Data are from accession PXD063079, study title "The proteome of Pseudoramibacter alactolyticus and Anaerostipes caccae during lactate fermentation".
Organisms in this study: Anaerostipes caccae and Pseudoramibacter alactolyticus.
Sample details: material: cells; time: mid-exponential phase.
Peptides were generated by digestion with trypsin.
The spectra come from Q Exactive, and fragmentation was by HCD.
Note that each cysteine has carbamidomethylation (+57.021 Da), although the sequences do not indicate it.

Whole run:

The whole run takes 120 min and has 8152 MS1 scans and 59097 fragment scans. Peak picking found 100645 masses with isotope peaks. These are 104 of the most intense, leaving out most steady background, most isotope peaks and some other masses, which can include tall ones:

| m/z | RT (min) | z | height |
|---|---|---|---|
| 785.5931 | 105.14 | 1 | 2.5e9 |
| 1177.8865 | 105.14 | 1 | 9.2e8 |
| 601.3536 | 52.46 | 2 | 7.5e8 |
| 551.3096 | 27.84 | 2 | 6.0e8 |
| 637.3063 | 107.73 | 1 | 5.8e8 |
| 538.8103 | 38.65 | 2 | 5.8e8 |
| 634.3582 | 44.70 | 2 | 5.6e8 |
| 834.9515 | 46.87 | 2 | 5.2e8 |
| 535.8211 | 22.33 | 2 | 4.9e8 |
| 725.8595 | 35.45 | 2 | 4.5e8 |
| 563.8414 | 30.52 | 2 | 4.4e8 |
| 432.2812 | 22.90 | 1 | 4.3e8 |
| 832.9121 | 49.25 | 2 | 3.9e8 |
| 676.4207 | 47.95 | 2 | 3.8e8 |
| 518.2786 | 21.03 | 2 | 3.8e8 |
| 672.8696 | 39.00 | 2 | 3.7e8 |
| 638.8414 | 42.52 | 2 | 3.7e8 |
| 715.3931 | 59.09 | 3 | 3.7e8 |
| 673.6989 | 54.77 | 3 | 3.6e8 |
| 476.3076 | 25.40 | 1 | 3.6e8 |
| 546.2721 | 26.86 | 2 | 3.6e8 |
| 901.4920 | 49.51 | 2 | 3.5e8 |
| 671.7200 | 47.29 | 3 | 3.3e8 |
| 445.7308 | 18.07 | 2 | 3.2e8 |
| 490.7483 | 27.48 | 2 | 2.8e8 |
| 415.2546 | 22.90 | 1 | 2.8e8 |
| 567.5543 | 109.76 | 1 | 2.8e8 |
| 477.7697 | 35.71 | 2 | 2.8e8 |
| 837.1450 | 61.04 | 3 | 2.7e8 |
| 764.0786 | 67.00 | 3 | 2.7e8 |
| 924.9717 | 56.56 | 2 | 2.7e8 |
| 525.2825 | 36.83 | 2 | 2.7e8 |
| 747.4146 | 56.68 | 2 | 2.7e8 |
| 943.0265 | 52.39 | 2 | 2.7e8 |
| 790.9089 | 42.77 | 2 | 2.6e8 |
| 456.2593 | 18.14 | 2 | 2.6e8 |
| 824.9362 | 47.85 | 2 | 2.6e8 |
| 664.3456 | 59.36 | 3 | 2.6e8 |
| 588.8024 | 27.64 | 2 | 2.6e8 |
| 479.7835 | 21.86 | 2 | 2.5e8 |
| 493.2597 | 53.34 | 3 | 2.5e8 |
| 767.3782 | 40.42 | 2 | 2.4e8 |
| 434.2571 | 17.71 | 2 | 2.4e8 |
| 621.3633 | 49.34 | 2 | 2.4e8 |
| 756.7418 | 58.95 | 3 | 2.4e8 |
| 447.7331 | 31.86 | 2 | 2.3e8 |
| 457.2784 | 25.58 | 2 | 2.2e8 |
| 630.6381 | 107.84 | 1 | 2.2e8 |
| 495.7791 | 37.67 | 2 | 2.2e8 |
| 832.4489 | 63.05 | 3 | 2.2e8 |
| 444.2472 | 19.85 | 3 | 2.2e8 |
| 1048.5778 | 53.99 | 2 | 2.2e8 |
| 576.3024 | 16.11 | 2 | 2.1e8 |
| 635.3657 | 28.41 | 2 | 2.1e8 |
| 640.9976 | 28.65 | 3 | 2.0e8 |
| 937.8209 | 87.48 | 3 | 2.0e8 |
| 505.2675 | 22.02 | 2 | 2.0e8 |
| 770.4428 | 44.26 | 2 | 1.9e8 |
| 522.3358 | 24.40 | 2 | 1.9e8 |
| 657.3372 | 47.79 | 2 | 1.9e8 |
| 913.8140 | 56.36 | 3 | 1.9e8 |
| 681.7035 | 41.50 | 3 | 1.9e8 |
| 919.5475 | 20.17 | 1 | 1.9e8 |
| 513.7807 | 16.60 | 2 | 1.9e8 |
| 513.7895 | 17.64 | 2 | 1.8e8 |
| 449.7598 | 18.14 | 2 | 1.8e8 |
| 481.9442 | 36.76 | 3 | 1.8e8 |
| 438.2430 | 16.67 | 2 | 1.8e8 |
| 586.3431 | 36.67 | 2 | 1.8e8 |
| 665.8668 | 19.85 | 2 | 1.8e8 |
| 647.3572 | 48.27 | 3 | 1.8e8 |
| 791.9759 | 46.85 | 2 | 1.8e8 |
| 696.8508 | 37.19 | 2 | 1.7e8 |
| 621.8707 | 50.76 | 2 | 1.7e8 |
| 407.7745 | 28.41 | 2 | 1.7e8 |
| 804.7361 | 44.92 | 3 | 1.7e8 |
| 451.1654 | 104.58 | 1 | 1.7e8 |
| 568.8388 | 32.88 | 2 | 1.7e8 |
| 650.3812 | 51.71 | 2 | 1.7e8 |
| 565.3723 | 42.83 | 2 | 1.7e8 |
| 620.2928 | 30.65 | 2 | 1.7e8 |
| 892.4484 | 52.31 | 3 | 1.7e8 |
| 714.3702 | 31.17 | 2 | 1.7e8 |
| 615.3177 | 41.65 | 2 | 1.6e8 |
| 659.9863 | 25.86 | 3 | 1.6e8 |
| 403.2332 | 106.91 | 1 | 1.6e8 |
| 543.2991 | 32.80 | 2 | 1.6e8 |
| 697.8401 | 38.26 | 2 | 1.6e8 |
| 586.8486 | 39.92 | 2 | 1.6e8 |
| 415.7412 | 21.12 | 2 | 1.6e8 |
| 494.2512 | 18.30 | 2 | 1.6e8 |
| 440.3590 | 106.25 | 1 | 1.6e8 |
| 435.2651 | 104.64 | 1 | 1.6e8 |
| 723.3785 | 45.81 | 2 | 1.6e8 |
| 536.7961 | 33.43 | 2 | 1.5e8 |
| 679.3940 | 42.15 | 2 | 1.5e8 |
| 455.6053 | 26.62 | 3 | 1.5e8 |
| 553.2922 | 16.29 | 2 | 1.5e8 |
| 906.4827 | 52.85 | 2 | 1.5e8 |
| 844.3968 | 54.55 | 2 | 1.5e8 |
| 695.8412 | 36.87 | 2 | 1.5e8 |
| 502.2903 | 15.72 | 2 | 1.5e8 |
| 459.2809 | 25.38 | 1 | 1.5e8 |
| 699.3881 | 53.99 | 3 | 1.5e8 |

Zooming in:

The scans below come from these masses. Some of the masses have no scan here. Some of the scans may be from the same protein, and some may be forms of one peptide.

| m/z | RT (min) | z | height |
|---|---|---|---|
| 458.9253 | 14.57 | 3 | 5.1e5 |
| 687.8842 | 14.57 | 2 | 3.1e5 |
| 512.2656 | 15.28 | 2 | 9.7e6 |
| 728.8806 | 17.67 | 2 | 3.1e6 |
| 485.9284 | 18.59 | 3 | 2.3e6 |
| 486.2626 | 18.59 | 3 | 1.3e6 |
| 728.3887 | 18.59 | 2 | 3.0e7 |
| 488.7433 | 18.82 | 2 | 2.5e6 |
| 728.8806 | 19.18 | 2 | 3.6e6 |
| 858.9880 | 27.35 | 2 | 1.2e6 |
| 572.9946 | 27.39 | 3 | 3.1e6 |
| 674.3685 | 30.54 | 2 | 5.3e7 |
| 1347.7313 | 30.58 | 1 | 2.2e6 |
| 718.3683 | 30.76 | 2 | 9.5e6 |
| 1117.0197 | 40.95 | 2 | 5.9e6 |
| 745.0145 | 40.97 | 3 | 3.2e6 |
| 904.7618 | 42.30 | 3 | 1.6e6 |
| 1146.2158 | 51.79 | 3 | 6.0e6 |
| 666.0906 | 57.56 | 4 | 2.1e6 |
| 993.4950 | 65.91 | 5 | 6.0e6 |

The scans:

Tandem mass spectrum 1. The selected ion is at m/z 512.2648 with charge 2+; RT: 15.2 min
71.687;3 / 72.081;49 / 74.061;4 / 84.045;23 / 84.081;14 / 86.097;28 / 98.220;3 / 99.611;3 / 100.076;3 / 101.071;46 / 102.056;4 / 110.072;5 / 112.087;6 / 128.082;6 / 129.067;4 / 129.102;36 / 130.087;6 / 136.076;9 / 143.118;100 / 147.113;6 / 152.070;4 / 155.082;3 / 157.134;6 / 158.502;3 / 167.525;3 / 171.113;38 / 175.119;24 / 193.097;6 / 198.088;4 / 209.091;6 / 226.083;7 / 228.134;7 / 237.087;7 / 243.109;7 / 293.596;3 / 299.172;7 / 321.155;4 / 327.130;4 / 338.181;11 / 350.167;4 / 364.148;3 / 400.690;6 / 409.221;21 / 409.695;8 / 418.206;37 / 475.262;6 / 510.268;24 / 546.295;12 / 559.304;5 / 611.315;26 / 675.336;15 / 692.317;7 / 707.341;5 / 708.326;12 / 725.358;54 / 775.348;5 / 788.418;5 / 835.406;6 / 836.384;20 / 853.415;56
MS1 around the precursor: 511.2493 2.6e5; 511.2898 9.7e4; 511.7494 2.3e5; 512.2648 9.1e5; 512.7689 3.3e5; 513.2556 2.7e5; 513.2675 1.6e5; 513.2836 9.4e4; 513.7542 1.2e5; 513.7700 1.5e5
Best match: AVQNTTAYR
Confidence: 99%
Other candidates: -
Source protein: Bacterial pre-peptidase domain protein (ANACAC_00641, B0MAR5, Anaerostipes caccae)
Fragment ions:
71.687;3 "?" / 72.081;49 "imm V" / 74.061;4 "imm T" / 84.045;23 "imm Q-NH3" / 84.081;14 "?" / 86.097;28 "?" / 98.220;3 "?" / 99.611;3 "?" / 100.076;3 "?" / 101.071;46 "imm Q" / 102.056;4 "?" / 110.072;5 "?" / 112.087;6 "imm R-NH3" / 128.082;6 "?" / 129.067;4 "?" / 129.102;36 "?" / 130.087;6 "?" / 136.076;9 "imm Y" / 143.118;100 "a2" / 147.113;6 "?" / 152.070;4 "?" / 155.082;3 "?" / 157.134;6 "?" / 158.502;3 "?" / 167.525;3 "?" / 171.113;38 "b2" / 175.119;24 "y1" / 193.097;6 "?" / 198.088;4 "?" / 209.091;6 "?" / 226.083;7 "?" / 228.134;7 "internal VQ" / 237.087;7 "?" / 243.109;7 "internal QN" / 293.596;3 "?" / 299.172;7 "b3" / 321.155;4 "y2-NH3" / 327.130;4 "?" / 338.181;11 "y2" / 350.167;4 "?" / 364.148;3 "?" / 400.690;6 "?" / 409.221;21 "y3" / 409.695;8 "?" / 418.206;37 "y7-H2O²⁺" / 475.262;6 "?" / 510.268;24 "y4" / 546.295;12 "?" / 559.304;5 "?" / 611.315;26 "y5" / 675.336;15 "?" / 692.317;7 "?" / 707.341;5 "y6-H2O" / 708.326;12 "y6-NH3" / 725.358;54 "y6" / 775.348;5 "?" / 788.418;5 "?" / 835.406;6 "y7-H2O" / 836.384;20 "y7-NH3" / 853.415;56 "y7"

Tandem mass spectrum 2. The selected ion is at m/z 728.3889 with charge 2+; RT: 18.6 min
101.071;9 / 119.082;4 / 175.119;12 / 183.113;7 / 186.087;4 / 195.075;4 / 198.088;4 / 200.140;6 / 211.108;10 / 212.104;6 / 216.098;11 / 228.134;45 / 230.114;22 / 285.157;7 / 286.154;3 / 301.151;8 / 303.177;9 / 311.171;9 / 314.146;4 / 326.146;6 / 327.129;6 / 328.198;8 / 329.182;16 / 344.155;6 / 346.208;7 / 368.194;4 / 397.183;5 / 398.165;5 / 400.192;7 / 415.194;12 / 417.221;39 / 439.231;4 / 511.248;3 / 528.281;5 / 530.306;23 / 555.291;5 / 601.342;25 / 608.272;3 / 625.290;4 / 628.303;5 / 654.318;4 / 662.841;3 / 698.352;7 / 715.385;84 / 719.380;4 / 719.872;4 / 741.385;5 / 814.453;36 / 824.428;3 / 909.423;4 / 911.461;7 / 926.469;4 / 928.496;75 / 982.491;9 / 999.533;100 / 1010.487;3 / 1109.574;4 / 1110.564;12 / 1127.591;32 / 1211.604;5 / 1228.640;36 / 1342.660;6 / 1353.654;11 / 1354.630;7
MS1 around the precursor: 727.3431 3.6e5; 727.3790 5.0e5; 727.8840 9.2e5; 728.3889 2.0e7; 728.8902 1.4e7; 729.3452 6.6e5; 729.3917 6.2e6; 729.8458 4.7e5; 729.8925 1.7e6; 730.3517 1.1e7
Best match: INTQANVNAINQR
Confidence: 99%
Other candidates: -
Source protein: Bacterial pre-peptidase domain protein (ANACAC_00641, B0MAR5, Anaerostipes caccae)
Fragment ions:
101.071;9 "imm Q" / 119.082;4 "?" / 175.119;12 "y1" / 183.113;7 "?" / 186.087;4 "internal AN" / 195.075;4 "?" / 198.088;4 "internal NT-H2O" / 200.140;6 "a2" / 211.108;10 "b2-NH3" / 212.104;6 "internal TQ-H2O" / 216.098;11 "internal NT" / 228.134;45 "b2" / 230.114;22 "internal TQ" / 285.157;7 "internal ANV" / 286.154;3 "y2-NH3" / 301.151;8 "internal TQA" / 303.177;9 "y2" / 311.171;9 "b3-H2O" / 314.146;4 "internal QAN" / 326.146;6 "internal NTQ-H2O" / 327.129;6 "?" / 328.198;8 "?" / 329.182;16 "b3" / 344.155;6 "internal NTQ" / 346.208;7 "?" / 368.194;4 "?" / 397.183;5 "?" / 398.165;5 "?" / 400.192;7 "y3-NH3" / 415.194;12 "internal NTQA" / 417.221;39 "y3" / 439.231;4 "b4-H2O" / 511.248;3 "b5-NH3" / 528.281;5 "b5" / 530.306;23 "y4" / 555.291;5 "?" / 601.342;25 "y5" / 608.272;3 "?" / 625.290;4 "b6-NH3" / 628.303;5 "?" / 654.318;4 "?" / 662.841;3 "y12-H2O²⁺" / 698.352;7 "y6-NH3" / 715.385;84 "y6" / 719.380;4 "precursor-H2O²⁺" / 719.872;4 "precursor-NH3²⁺" / 741.385;5 "b7" / 814.453;36 "y7" / 824.428;3 "?" / 909.423;4 "?" / 911.461;7 "y8-NH3" / 926.469;4 "b9" / 928.496;75 "y8" / 982.491;9 "?" / 999.533;100 "y9" / 1010.487;3 "?" / 1109.574;4 "?" / 1110.564;12 "y10-NH3" / 1127.591;32 "y10" / 1211.604;5 "y11-NH3" / 1228.640;36 "y11" / 1342.660;6 "?" / 1353.654;11 "?" / 1354.630;7 "?"

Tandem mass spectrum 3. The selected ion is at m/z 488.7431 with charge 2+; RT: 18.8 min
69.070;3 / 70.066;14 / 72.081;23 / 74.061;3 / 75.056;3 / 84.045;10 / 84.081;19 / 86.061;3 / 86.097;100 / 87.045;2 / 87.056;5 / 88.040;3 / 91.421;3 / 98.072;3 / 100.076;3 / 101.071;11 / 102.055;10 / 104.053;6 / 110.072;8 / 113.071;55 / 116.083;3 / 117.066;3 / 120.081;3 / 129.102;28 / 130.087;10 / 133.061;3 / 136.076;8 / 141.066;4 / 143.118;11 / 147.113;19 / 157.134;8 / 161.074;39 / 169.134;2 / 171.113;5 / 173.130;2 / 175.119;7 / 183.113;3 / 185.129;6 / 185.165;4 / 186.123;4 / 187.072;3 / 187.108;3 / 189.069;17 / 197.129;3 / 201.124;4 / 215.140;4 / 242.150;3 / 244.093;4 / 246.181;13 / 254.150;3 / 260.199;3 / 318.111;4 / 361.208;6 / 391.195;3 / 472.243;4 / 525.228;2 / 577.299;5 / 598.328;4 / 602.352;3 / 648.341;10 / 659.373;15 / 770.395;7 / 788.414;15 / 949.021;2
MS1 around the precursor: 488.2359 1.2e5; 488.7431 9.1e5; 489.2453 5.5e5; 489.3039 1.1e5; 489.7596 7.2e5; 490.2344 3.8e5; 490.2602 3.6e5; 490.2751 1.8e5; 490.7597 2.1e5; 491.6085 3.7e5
Best match: GMEGIQDVK
Confidence: 99%
Other candidates: -
Source protein: Bacterial pre-peptidase domain protein (ANACAC_00641, B0MAR5, Anaerostipes caccae)
Fragment ions:
69.070;3 "?" / 70.066;14 "?" / 72.081;23 "imm V" / 74.061;3 "?" / 75.056;3 "?" / 84.045;10 "imm E-H2O" / 84.081;19 "imm K-NH3" / 86.061;3 "?" / 86.097;100 "imm L/I" / 87.045;2 "?" / 87.056;5 "?" / 88.040;3 "imm D" / 91.421;3 "?" / 98.072;3 "?" / 100.076;3 "?" / 101.071;11 "imm Q" / 102.055;10 "imm E" / 104.053;6 "imm M" / 110.072;8 "?" / 113.071;55 "?" / 116.083;3 "?" / 117.066;3 "?" / 120.081;3 "?" / 129.102;28 "y1-H2O" / 130.087;10 "y1-NH3" / 133.061;3 "?" / 136.076;8 "?" / 141.066;4 "?" / 143.118;11 "internal GI-CO" / 147.113;19 "y1" / 157.134;8 "?" / 161.074;39 "a2" / 169.134;2 "?" / 171.113;5 "internal GI" / 173.130;2 "?" / 175.119;7 "?" / 183.113;3 "?" / 185.129;6 "?" / 185.165;4 "?" / 186.123;4 "?" / 187.072;3 "internal EG" / 187.108;3 "?" / 189.069;17 "b2" / 197.129;3 "?" / 201.124;4 "?" / 215.140;4 "?" / 242.150;3 "internal IQ" / 244.093;4 "internal QD" / 246.181;13 "y2" / 254.150;3 "?" / 260.199;3 "?" / 318.111;4 "b3" / 361.208;6 "y3" / 391.195;3 "?" / 472.243;4 "y4-NH3" / 525.228;2 "?" / 577.299;5 "?" / 598.328;4 "?" / 602.352;3 "y5" / 648.341;10 "?" / 659.373;15 "y6" / 770.395;7 "?" / 788.414;15 "y7" / 949.021;2 "?"

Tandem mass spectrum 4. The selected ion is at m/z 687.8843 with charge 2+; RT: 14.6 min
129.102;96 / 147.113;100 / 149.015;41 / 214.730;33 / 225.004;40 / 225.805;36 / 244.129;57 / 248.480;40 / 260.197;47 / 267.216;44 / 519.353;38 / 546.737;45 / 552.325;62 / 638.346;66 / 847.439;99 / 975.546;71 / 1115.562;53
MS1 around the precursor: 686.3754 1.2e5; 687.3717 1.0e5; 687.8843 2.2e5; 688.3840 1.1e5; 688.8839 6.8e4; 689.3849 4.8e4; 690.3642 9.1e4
Best match: VGDKKGQVSSEIK
Confidence: 95%
Other candidates: -
Source protein: Bacterial pre-peptidase domain protein (ANACAC_00641, B0MAR5, Anaerostipes caccae)
Fragment ions:
129.102;96 "a2" / 147.113;100 "y1" / 149.015;41 "?" / 214.730;33 "?" / 225.004;40 "?" / 225.805;36 "?" / 244.129;57 "a3" / 248.480;40 "?" / 260.197;47 "y2" / 267.216;44 "?" / 519.353;38 "?" / 546.737;45 "?" / 552.325;62 "y10²⁺" / 638.346;66 "y12²⁺" / 847.439;99 "y8" / 975.546;71 "y9" / 1115.562;53 "b11"

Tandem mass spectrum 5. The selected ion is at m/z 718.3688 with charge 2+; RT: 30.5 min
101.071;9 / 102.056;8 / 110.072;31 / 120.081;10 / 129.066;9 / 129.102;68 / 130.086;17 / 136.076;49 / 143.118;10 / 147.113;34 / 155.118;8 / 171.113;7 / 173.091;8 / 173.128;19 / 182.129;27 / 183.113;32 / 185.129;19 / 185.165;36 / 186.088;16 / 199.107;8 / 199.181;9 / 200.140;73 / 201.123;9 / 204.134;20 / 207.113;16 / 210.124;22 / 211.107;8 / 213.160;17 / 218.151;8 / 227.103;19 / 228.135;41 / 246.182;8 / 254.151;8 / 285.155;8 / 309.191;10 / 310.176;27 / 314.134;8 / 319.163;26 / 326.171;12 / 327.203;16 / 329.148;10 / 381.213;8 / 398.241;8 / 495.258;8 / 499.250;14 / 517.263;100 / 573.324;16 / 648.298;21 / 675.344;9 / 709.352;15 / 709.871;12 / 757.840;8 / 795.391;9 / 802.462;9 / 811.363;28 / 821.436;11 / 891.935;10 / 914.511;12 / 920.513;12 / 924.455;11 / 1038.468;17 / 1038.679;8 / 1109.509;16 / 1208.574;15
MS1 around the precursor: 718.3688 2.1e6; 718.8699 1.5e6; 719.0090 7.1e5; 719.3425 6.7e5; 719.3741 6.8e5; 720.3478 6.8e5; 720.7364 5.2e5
Best match: QVVANIYMPTN(deam)GK
Confidence: 99%
Other candidates: -
Source protein: Bacterial pre-peptidase domain protein (ANACAC_00641, B0MAR5, Anaerostipes caccae)
Fragment ions:
101.071;9 "a1" / 102.056;8 "?" / 110.072;31 "?" / 120.081;10 "?" / 129.066;9 "?" / 129.102;68 "y1-H2O" / 130.086;17 "y1-NH3" / 136.076;49 "imm Y" / 143.118;10 "internal VA-CO" / 147.113;34 "y1" / 155.118;8 "?" / 171.113;7 "internal VA" / 173.091;8 "?" / 173.128;19 "?" / 182.129;27 "?" / 183.113;32 "?" / 185.129;19 "?" / 185.165;36 "?" / 186.088;16 "internal AN" / 199.107;8 "internal PT" / 199.181;9 "?" / 200.140;73 "a2" / 201.123;9 "?" / 204.134;20 "y2" / 207.113;16 "?" / 210.124;22 "b2-H2O" / 211.107;8 "b2-NH3" / 213.160;17 "?" / 218.151;8 "?" / 227.103;19 "?" / 228.135;41 "b2" / 246.182;8 "?" / 254.151;8 "?" / 285.155;8 "internal VAN" / 309.191;10 "b3-H2O" / 310.176;27 "b3-NH3" / 314.134;8 "internal PTN(deam)" / 319.163;26 "y3" / 326.171;12 "?" / 327.203;16 "b3" / 329.148;10 "?" / 381.213;8 "b4-NH3" / 398.241;8 "b4" / 495.258;8 "b5-NH3" / 499.250;14 "y5-H2O" / 517.263;100 "y5" / 573.324;16 "?" / 648.298;21 "y6" / 675.344;9 "?" / 709.352;15 "?" / 709.871;12 "?" / 757.840;8 "?" / 795.391;9 "?" / 802.462;9 "?" / 811.363;28 "y7" / 821.436;11 "?" / 891.935;10 "?" / 914.511;12 "?" / 920.513;12 "?" / 924.455;11 "y8" / 1038.468;17 "?" / 1038.679;8 "?" / 1109.509;16 "?" / 1208.574;15 "?"

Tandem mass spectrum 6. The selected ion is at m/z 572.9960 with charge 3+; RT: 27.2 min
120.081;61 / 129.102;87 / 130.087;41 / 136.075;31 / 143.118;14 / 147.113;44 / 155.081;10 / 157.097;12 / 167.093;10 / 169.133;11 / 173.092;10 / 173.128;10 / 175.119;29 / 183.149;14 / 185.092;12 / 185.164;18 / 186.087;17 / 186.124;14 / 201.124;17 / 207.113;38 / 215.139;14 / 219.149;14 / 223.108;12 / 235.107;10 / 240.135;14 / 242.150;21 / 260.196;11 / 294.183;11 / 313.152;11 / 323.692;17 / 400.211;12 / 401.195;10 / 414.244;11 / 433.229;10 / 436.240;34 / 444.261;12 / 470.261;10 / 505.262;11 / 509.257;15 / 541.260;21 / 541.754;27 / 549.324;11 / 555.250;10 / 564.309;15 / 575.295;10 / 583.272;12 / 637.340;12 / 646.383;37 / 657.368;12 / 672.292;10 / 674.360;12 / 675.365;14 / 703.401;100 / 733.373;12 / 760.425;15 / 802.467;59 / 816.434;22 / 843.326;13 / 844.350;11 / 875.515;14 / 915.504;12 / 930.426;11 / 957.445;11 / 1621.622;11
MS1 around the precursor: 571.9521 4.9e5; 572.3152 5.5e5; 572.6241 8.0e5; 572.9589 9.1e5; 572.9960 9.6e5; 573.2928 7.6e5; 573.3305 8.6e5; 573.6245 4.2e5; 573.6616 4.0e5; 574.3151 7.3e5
Best match: IQKGQFNVVGPITTSK
Confidence: 99%
Other candidates: -
Source protein: Bacterial pre-peptidase domain protein (ANACAC_00641, B0MAR5, Anaerostipes caccae)
Fragment ions:
120.081;61 "imm F" / 129.102;87 "y1-H2O" / 130.087;41 "y1-NH3" / 136.075;31 "?" / 143.118;14 "?" / 147.113;44 "y1" / 155.081;10 "?" / 157.097;12 "?" / 167.093;10 "?" / 169.133;11 "?" / 173.092;10 "?" / 173.128;10 "?" / 175.119;29 "?" / 183.149;14 "?" / 185.092;12 "?" / 185.164;18 "?" / 186.087;17 "?" / 186.124;14 "?" / 201.124;17 "?" / 207.113;38 "?" / 215.139;14 "?" / 219.149;14 "?" / 223.108;12 "?" / 235.107;10 "?" / 240.135;14 "?" / 242.150;21 "b2" / 260.196;11 "?" / 294.183;11 "?" / 313.152;11 "?" / 323.692;17 "y6²⁺" / 400.211;12 "b7-NH3²⁺" / 401.195;10 "?" / 414.244;11 "?" / 433.229;10 "?" / 436.240;34 "y4" / 444.261;12 "?" / 470.261;10 "?" / 505.262;11 "?" / 509.257;15 "?" / 541.260;21 "?" / 541.754;27 "?" / 549.324;11 "y5" / 555.250;10 "?" / 564.309;15 "?" / 575.295;10 "?" / 583.272;12 "?" / 637.340;12 "y12-NH3²⁺" / 646.383;37 "y6" / 657.368;12 "?" / 672.292;10 "?" / 674.360;12 "y13²⁺" / 675.365;14 "?" / 703.401;100 "y7" / 733.373;12 "?" / 760.425;15 "?" / 802.467;59 "y8" / 816.434;22 "b7" / 843.326;13 "?" / 844.350;11 "?" / 875.515;14 "?" / 915.504;12 "b8" / 930.426;11 "?" / 957.445;11 "?" / 1621.622;11 "?"

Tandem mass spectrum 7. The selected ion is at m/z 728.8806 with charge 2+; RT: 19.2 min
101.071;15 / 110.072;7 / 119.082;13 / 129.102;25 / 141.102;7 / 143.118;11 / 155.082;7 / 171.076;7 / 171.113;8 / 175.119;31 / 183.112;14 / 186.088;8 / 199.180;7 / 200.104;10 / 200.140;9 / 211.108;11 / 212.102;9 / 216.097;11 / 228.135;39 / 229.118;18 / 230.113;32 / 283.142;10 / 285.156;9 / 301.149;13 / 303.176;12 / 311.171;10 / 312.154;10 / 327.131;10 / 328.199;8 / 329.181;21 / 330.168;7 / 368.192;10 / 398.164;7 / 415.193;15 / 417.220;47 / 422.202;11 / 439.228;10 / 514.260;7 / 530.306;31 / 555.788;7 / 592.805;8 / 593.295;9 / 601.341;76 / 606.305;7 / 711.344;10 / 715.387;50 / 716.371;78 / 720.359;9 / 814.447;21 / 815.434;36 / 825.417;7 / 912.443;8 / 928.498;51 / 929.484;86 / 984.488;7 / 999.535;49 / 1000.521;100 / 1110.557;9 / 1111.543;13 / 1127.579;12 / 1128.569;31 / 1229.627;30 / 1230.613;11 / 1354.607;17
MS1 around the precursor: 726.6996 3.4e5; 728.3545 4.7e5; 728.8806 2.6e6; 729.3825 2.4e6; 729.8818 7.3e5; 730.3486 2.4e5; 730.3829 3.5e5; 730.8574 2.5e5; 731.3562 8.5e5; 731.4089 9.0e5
Compared with scan 2, the neutral mass is about 0.98 Da heavier. Shared peaks include scan 2's b2, b3, y1, y2, y3, y4 and y5. Shifted by that mass: that scan's y6 to 716.37, y7 to 815.43, y8 to 929.48, y9 to 1000.52, y10 to 1128.57.
Best match: INTQANVN(deam)AINQR
Confidence: 90%
Other candidates: INTQAN(deam)VNAINQR (10%)
Too few site-determining ions to place the modification firmly.
Source protein: Bacterial pre-peptidase domain protein (ANACAC_00641, B0MAR5, Anaerostipes caccae)
Fragment ions under the best match:
101.071;15 "imm Q" / 110.072;7 "?" / 119.082;13 "?" / 129.102;25 "?" / 141.102;7 "?" / 143.118;11 "?" / 155.082;7 "?" / 171.076;7 "?" / 171.113;8 "?" / 175.119;31 "y1" / 183.112;14 "?" / 186.088;8 "internal AN" / 199.180;7 "?" / 200.104;10 "internal QA" / 200.140;9 "a2" / 211.108;11 "b2-NH3" / 212.102;9 "internal TQ-H2O" / 216.097;11 "internal NT" / 228.135;39 "b2" / 229.118;18 "?" / 230.113;32 "internal TQ" / 283.142;10 "internal TQA-H2O" / 285.156;9 "internal ANV" / 301.149;13 "internal TQA" / 303.176;12 "y2" / 311.171;10 "b3-H2O" / 312.154;10 "b3-NH3" / 327.131;10 "?" / 328.199;8 "?" / 329.181;21 "b3" / 330.168;7 "?" / 368.192;10 "?" / 398.164;7 "?" / 415.193;15 "internal NTQA" / 417.220;47 "y3" / 422.202;11 "?" / 439.228;10 "b4-H2O" / 514.260;7 "?" / 530.306;31 "y4" / 555.788;7 "?" / 592.805;8 "?" / 593.295;9 "?" / 601.341;76 "y5" / 606.305;7 "y11-H2O²⁺" / 711.344;10 "?" / 715.387;50 "?" / 716.371;78 "y6" / 720.359;9 "precursor-NH3²⁺" / 814.447;21 "?" / 815.434;36 "y7" / 825.417;7 "?" / 912.443;8 "?" / 928.498;51 "?" / 929.484;86 "y8" / 984.488;7 "?" / 999.535;49 "?" / 1000.521;100 "y9" / 1110.557;9 "?" / 1111.543;13 "y10-NH3" / 1127.579;12 "?" / 1128.569;31 "y10" / 1229.627;30 "y11" / 1230.613;11 "?" / 1354.607;17 "?"

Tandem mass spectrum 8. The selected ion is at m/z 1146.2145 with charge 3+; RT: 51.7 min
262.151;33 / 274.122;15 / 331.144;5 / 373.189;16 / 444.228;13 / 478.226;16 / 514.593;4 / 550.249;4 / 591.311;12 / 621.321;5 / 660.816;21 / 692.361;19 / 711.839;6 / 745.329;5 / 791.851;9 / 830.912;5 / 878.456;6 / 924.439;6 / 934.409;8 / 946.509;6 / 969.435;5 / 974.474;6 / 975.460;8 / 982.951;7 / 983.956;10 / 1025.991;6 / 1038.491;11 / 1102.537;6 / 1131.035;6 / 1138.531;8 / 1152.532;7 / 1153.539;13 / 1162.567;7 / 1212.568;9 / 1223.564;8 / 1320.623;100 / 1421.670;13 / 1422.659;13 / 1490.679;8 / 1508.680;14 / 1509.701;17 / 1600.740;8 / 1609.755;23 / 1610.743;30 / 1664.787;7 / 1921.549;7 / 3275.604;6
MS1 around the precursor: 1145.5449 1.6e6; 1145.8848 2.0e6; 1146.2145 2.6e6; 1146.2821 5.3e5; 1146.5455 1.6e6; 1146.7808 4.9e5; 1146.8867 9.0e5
Best match: LCVAFGNSYVDQSTGLITSTPANCSVTITDSR selected as M+2
Confidence: 85%
Other candidates: LCVAFGN(deam)SYVDQSTGLITSTPANCSVTITDSR selected as M+1 (10%)
Either deamidation, or the instrument picked a heavier isotope.
Source protein: Bacterial pre-peptidase domain protein (ANACAC_00641, B0MAR5, Anaerostipes caccae)
Fragment ions under the best match:
262.151;33 "y2" / 274.122;15 "b2" / 331.144;5 "internal CVA" / 373.189;16 "b3" / 444.228;13 "b4" / 478.226;16 "y4" / 514.593;4 "?" / 550.249;4 "?" / 591.311;12 "y5" / 621.321;5 "?" / 660.816;21 "y12²⁺" / 692.361;19 "y6" / 711.839;6 "?" / 745.329;5 "b7-NH3" / 791.851;9 "?" / 830.912;5 "?" / 878.456;6 "y8" / 924.439;6 "?" / 934.409;8 "?" / 946.509;6 "?" / 969.435;5 "?" / 974.474;6 "?" / 975.460;8 "?" / 982.951;7 "?" / 983.956;10 "?" / 1025.991;6 "?" / 1038.491;11 "y9" / 1102.537;6 "?" / 1131.035;6 "?" / 1138.531;8 "?" / 1152.532;7 "y10" / 1153.539;13 "y22-H2O²⁺" / 1162.567;7 "y22²⁺" / 1212.568;9 "?" / 1223.564;8 "y11" / 1320.623;100 "y12" / 1421.670;13 "y13" / 1422.659;13 "y27²⁺" / 1490.679;8 "y14-H2O" / 1508.680;14 "?" / 1509.701;17 "?" / 1600.740;8 "?" / 1609.755;23 "y15" / 1610.743;30 "?" / 1664.787;7 "?" / 1921.549;7 "?" / 3275.604;6 "?"

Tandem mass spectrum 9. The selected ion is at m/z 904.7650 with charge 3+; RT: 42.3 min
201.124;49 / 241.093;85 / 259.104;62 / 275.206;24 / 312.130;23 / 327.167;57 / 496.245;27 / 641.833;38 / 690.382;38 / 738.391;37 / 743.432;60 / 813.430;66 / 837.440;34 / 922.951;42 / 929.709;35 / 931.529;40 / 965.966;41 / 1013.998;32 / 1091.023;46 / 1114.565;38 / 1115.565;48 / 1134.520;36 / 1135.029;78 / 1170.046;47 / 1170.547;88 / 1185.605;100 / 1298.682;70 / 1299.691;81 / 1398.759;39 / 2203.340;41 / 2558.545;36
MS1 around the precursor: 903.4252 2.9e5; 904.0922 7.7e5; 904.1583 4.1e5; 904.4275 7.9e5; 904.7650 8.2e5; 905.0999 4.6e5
Best match: GNSIASSYSDDDTVIANYVNKGTYR selected as M+2
Confidence: 90%
Other candidates: -
Source protein: Bacterial pre-peptidase domain protein (ANACAC_00641, B0MAR5, Anaerostipes caccae)
Fragment ions:
201.124;49 "internal SI" / 241.093;85 "b3-H2O" / 259.104;62 "b3" / 275.206;24 "?" / 312.130;23 "?" / 327.167;57 "?" / 496.245;27 "y4" / 641.833;38 "?" / 690.382;38 "y12-H2O²⁺" / 738.391;37 "y6" / 743.432;60 "?" / 813.430;66 "?" / 837.440;34 "?" / 922.951;42 "?" / 929.709;35 "?" / 931.529;40 "?" / 965.966;41 "y17²⁺" / 1013.998;32 "?" / 1091.023;46 "y19²⁺" / 1114.565;38 "y9" / 1115.565;48 "y9+i" / 1134.520;36 "y20²⁺" / 1135.029;78 "y20²⁺+i" / 1170.046;47 "y21²⁺" / 1170.547;88 "y21²⁺+i" / 1185.605;100 "y10" / 1298.682;70 "y11" / 1299.691;81 "y11+i" / 1398.759;39 "?" / 2203.340;41 "?" / 2558.545;36 "?"

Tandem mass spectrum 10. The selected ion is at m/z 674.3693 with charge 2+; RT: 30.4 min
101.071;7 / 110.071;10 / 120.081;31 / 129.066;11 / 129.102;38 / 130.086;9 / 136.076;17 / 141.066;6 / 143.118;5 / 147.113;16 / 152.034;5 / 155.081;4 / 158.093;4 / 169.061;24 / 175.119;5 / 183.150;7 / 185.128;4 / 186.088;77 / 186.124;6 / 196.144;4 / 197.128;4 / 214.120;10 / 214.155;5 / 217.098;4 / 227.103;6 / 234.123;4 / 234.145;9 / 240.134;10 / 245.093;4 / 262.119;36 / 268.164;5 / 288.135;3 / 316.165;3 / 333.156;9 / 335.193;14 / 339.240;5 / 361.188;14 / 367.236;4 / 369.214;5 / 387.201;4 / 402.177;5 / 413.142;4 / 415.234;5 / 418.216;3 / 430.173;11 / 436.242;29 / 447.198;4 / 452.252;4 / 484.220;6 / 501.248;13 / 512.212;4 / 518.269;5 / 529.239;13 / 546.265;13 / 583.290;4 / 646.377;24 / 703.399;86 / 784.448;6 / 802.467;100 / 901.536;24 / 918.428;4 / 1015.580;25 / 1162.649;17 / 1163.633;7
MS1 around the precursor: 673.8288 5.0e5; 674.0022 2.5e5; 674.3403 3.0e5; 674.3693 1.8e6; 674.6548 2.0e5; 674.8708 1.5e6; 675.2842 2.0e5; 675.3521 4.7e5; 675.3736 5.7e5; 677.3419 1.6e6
Relative to scan 6, this peptide measures about 369.24 Da lighter. Recurring here: scan 6's y1, y4, y6, y7 and y8. Shifted by that mass: that scan's b7 to 447.20 (b4 here), b8 to 546.27 (b5 here).
Best match: GQFNVVGPITTSK
Confidence: 99%
Other candidates: -
Source protein: Bacterial pre-peptidase domain protein (ANACAC_00641, B0MAR5, Anaerostipes caccae)
Fragment ions:
101.071;7 "imm Q" / 110.071;10 "?" / 120.081;31 "imm F" / 129.066;11 "?" / 129.102;38 "y1-H2O" / 130.086;9 "y1-NH3" / 136.076;17 "?" / 141.066;6 "?" / 143.118;5 "?" / 147.113;16 "y1" / 152.034;5 "?" / 155.081;4 "internal GP" / 158.093;4 "a2" / 169.061;24 "b2-NH3" / 175.119;5 "?" / 183.150;7 "?" / 185.128;4 "?" / 186.088;77 "b2" / 186.124;6 "internal NV-CO" / 196.144;4 "?" / 197.128;4 "?" / 214.120;10 "internal NV" / 214.155;5 "?" / 217.098;4 "?" / 227.103;6 "?" / 234.123;4 "internal FN-CO" / 234.145;9 "y2" / 240.134;10 "?" / 245.093;4 "?" / 262.119;36 "internal FN" / 268.164;5 "internal GPI" / 288.135;3 "?" / 316.165;3 "?" / 333.156;9 "b3" / 335.193;14 "y3" / 339.240;5 "?" / 361.188;14 "internal FNV" / 367.236;4 "internal VGPI" / 369.214;5 "internal GPIT" / 387.201;4 "?" / 402.177;5 "?" / 413.142;4 "?" / 415.234;5 "?" / 418.216;3 "?" / 430.173;11 "b4-NH3" / 436.242;29 "y4" / 447.198;4 "b4" / 452.252;4 "?" / 484.220;6 "?" / 501.248;13 "?" / 512.212;4 "?" / 518.269;5 "a5" / 529.239;13 "b5-NH3" / 546.265;13 "b5" / 583.290;4 "?" / 646.377;24 "y6" / 703.399;86 "y7" / 784.448;6 "?" / 802.467;100 "y8" / 901.536;24 "y9" / 918.428;4 "?" / 1015.580;25 "y10" / 1162.649;17 "y11" / 1163.633;7 "?"

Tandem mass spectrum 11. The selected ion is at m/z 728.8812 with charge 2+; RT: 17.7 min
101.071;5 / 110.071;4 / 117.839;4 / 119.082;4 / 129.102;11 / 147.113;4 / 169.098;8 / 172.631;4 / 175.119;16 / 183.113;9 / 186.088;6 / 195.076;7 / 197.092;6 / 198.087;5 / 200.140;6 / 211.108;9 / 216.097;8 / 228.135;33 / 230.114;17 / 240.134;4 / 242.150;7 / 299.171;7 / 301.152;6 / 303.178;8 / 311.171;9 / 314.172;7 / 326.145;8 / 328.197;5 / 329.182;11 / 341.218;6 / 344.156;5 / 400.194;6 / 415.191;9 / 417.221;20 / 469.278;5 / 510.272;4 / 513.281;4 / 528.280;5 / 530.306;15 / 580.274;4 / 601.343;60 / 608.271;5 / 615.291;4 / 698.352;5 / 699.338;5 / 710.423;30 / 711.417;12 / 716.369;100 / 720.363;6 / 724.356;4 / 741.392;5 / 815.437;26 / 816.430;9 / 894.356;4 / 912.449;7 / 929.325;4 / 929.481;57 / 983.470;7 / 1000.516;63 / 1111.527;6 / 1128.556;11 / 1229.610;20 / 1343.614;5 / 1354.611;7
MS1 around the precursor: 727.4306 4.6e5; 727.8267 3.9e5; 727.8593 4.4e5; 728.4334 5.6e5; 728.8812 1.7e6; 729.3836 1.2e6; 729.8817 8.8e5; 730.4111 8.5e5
The same precursor as scan 7, but 2 min earlier. The peaks in common include that scan's y2, y3, y4, y5, y6, y7, y8 and y9.
Best match: INTQANVN(deam)AINQR
Confidence: 99%
Other candidates: -
Source protein: Bacterial pre-peptidase domain protein (ANACAC_00641, B0MAR5, Anaerostipes caccae)
Fragment ions:
101.071;5 "imm Q" / 110.071;4 "?" / 117.839;4 "?" / 119.082;4 "?" / 129.102;11 "?" / 147.113;4 "?" / 169.098;8 "?" / 172.631;4 "?" / 175.119;16 "y1" / 183.113;9 "?" / 186.088;6 "internal AN" / 195.076;7 "?" / 197.092;6 "?" / 198.087;5 "internal NT-H2O" / 200.140;6 "a2" / 211.108;9 "b2-NH3" / 216.097;8 "internal NT" / 228.135;33 "b2" / 230.114;17 "internal TQ" / 240.134;4 "?" / 242.150;7 "?" / 299.171;7 "internal AIN" / 301.152;6 "internal TQA" / 303.178;8 "y2" / 311.171;9 "b3-H2O" / 314.172;7 "?" / 326.145;8 "internal NTQ-H2O" / 328.197;5 "?" / 329.182;11 "b3" / 341.218;6 "?" / 344.156;5 "internal NTQ" / 400.194;6 "y3-NH3" / 415.191;9 "internal NTQA" / 417.221;20 "y3" / 469.278;5 "?" / 510.272;4 "b5-H2O" / 513.281;4 "y4-NH3" / 528.280;5 "b5" / 530.306;15 "y4" / 580.274;4 "?" / 601.343;60 "y5" / 608.271;5 "?" / 615.291;4 "?" / 698.352;5 "?" / 699.338;5 "y6-NH3" / 710.423;30 "?" / 711.417;12 "?" / 716.369;100 "y6" / 720.363;6 "precursor-NH3²⁺" / 724.356;4 "?" / 741.392;5 "b7" / 815.437;26 "y7" / 816.430;9 "?" / 894.356;4 "?" / 912.449;7 "y8-NH3" / 929.325;4 "?" / 929.481;57 "y8" / 983.470;7 "?" / 1000.516;63 "y9" / 1111.527;6 "?" / 1128.556;11 "?" / 1229.610;20 "?" / 1343.614;5 "?" / 1354.611;7 "?"

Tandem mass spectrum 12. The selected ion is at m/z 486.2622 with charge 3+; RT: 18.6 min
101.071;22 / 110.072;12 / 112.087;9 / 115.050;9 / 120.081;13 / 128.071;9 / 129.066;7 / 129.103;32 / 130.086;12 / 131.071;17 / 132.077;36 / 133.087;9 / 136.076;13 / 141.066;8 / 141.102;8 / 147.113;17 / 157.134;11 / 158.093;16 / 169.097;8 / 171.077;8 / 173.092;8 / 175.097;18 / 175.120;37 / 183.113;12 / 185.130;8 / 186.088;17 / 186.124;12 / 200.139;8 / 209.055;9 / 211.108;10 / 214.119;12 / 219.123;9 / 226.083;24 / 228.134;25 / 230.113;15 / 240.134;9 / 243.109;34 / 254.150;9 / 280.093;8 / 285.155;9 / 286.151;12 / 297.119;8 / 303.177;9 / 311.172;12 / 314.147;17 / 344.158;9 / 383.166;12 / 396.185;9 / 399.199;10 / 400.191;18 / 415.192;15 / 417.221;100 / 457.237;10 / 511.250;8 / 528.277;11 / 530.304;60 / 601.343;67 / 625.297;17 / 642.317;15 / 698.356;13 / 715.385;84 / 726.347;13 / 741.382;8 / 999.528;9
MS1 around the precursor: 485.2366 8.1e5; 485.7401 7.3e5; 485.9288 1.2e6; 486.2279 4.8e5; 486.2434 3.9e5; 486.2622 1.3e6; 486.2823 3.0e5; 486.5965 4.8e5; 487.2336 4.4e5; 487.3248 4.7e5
Best match: INTQANVNAINQR selected as M+1
Confidence: 99%
Other candidates: -
Source protein: Bacterial pre-peptidase domain protein (ANACAC_00641, B0MAR5, Anaerostipes caccae)
Fragment ions:
101.071;22 "imm Q" / 110.072;12 "?" / 112.087;9 "imm R-NH3" / 115.050;9 "?" / 120.081;13 "?" / 128.071;9 "?" / 129.066;7 "?" / 129.103;32 "?" / 130.086;12 "?" / 131.071;17 "?" / 132.077;36 "?" / 133.087;9 "?" / 136.076;13 "?" / 141.066;8 "?" / 141.102;8 "?" / 147.113;17 "?" / 157.134;11 "internal AI-CO" / 158.093;16 "y1-NH3" / 169.097;8 "?" / 171.077;8 "?" / 173.092;8 "?" / 175.097;18 "?" / 175.120;37 "y1" / 183.113;12 "?" / 185.130;8 "internal AI" / 186.088;17 "internal AN" / 186.124;12 "internal NV-CO" / 200.139;8 "a2" / 209.055;9 "?" / 211.108;10 "b2-NH3" / 214.119;12 "internal NV" / 219.123;9 "?" / 226.083;24 "?" / 228.134;25 "b2" / 230.113;15 "internal TQ" / 240.134;9 "?" / 243.109;34 "internal NQ" / 254.150;9 "?" / 280.093;8 "?" / 285.155;9 "internal ANV" / 286.151;12 "y2-NH3" / 297.119;8 "?" / 303.177;9 "y2" / 311.172;12 "b3-H2O" / 314.147;17 "internal QAN" / 344.158;9 "internal NTQ" / 383.166;12 "?" / 396.185;9 "?" / 399.199;10 "internal ANVN" / 400.191;18 "y3-NH3" / 415.192;15 "internal NTQA" / 417.221;100 "y3" / 457.237;10 "b4" / 511.250;8 "b5-NH3" / 528.277;11 "b5" / 530.304;60 "y4" / 601.343;67 "y5" / 625.297;17 "b6-NH3" / 642.317;15 "b6" / 698.356;13 "y6-NH3" / 715.385;84 "y6" / 726.347;13 "?" / 741.382;8 "b7" / 999.528;9 "y9"

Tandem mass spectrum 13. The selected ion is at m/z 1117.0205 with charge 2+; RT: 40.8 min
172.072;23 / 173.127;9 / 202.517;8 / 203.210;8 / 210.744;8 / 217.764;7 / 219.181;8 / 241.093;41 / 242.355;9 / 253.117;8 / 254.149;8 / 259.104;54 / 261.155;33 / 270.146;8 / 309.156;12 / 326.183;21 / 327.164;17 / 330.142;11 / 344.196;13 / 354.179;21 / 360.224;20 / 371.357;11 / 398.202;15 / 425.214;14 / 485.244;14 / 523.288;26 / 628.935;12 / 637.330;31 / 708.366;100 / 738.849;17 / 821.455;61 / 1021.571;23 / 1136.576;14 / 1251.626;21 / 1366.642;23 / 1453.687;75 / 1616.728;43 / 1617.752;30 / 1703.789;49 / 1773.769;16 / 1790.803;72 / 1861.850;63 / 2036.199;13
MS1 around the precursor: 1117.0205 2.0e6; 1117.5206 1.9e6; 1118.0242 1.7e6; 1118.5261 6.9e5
Best match: GNSIASSYSDDDTVIANYVNK
Confidence: 99%
Other candidates: -
Source protein: Bacterial pre-peptidase domain protein (ANACAC_00641, B0MAR5, Anaerostipes caccae)
Fragment ions:
172.072;23 "b2" / 173.127;9 "?" / 202.517;8 "?" / 203.210;8 "?" / 210.744;8 "?" / 217.764;7 "?" / 219.181;8 "?" / 241.093;41 "b3-H2O" / 242.355;9 "?" / 253.117;8 "?" / 254.149;8 "?" / 259.104;54 "b3" / 261.155;33 "y2" / 270.146;8 "?" / 309.156;12 "?" / 326.183;21 "?" / 327.164;17 "?" / 330.142;11 "?" / 344.196;13 "?" / 354.179;21 "b4-H2O" / 360.224;20 "y3" / 371.357;11 "?" / 398.202;15 "?" / 425.214;14 "b5-H2O" / 485.244;14 "?" / 523.288;26 "y4" / 628.935;12 "?" / 637.330;31 "y5" / 708.366;100 "y6" / 738.849;17 "?" / 821.455;61 "y7" / 1021.571;23 "y9" / 1136.576;14 "y10" / 1251.626;21 "y11" / 1366.642;23 "y12" / 1453.687;75 "y13" / 1616.728;43 "y14" / 1617.752;30 "?" / 1703.789;49 "y15" / 1773.769;16 "y16-NH3" / 1790.803;72 "y16" / 1861.850;63 "y17" / 2036.199;13 "?"

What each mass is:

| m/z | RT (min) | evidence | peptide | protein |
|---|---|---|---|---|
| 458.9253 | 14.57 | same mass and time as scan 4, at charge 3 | VGDKKGQVSSEIK | Bacterial pre-peptidase domain protein (B0MAR5) |
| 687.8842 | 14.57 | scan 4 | VGDKKGQVSSEIK | Bacterial pre-peptidase domain protein (B0MAR5) |
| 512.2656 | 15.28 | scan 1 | AVQNTTAYR | Bacterial pre-peptidase domain protein (B0MAR5) |
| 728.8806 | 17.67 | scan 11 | INTQANVN(deam)AINQR | Bacterial pre-peptidase domain protein (B0MAR5) |
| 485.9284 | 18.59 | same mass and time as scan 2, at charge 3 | INTQANVNAINQR | Bacterial pre-peptidase domain protein (B0MAR5) |
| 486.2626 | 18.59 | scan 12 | INTQANVNAINQR selected as M+1 | Bacterial pre-peptidase domain protein (B0MAR5) |
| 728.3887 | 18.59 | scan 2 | INTQANVNAINQR | Bacterial pre-peptidase domain protein (B0MAR5) |
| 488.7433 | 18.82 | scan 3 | GMEGIQDVK | Bacterial pre-peptidase domain protein (B0MAR5) |
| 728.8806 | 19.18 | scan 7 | INTQANVN(deam)AINQR (site uncertain) | Bacterial pre-peptidase domain protein (B0MAR5) |
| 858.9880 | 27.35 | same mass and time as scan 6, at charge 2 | IQKGQFNVVGPITTSK | Bacterial pre-peptidase domain protein (B0MAR5) |
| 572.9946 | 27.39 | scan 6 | IQKGQFNVVGPITTSK | Bacterial pre-peptidase domain protein (B0MAR5) |
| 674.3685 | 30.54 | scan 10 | GQFNVVGPITTSK | Bacterial pre-peptidase domain protein (B0MAR5) |
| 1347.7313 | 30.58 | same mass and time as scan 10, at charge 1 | GQFNVVGPITTSK | Bacterial pre-peptidase domain protein (B0MAR5) |
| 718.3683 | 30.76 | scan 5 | QVVANIYMPTN(deam)GK | Bacterial pre-peptidase domain protein (B0MAR5) |
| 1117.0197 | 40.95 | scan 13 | GNSIASSYSDDDTVIANYVNK | Bacterial pre-peptidase domain protein (B0MAR5) |
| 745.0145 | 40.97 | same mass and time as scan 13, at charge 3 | GNSIASSYSDDDTVIANYVNK | Bacterial pre-peptidase domain protein (B0MAR5) |
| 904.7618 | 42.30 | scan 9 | GNSIASSYSDDDTVIANYVNKGTYR selected as M+2 | Bacterial pre-peptidase domain protein (B0MAR5) |
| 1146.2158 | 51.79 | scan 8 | LCVAFGNSYVDQSTGLITSTPANCSVTITDSR selected as M+2 | Bacterial pre-peptidase domain protein (B0MAR5) |
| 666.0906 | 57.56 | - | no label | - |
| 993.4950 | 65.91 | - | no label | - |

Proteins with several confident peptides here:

- Scans 1, 2, 3, 4, 5, 6, 7, 8, 9, 10, 11, 12 and 13: 10 peptides of Bacterial pre-peptidase domain protein (ANACAC_00641, B0MAR5, Anaerostipes caccae). These scans cover residues 38-59 and 75-182 of its 419 residues.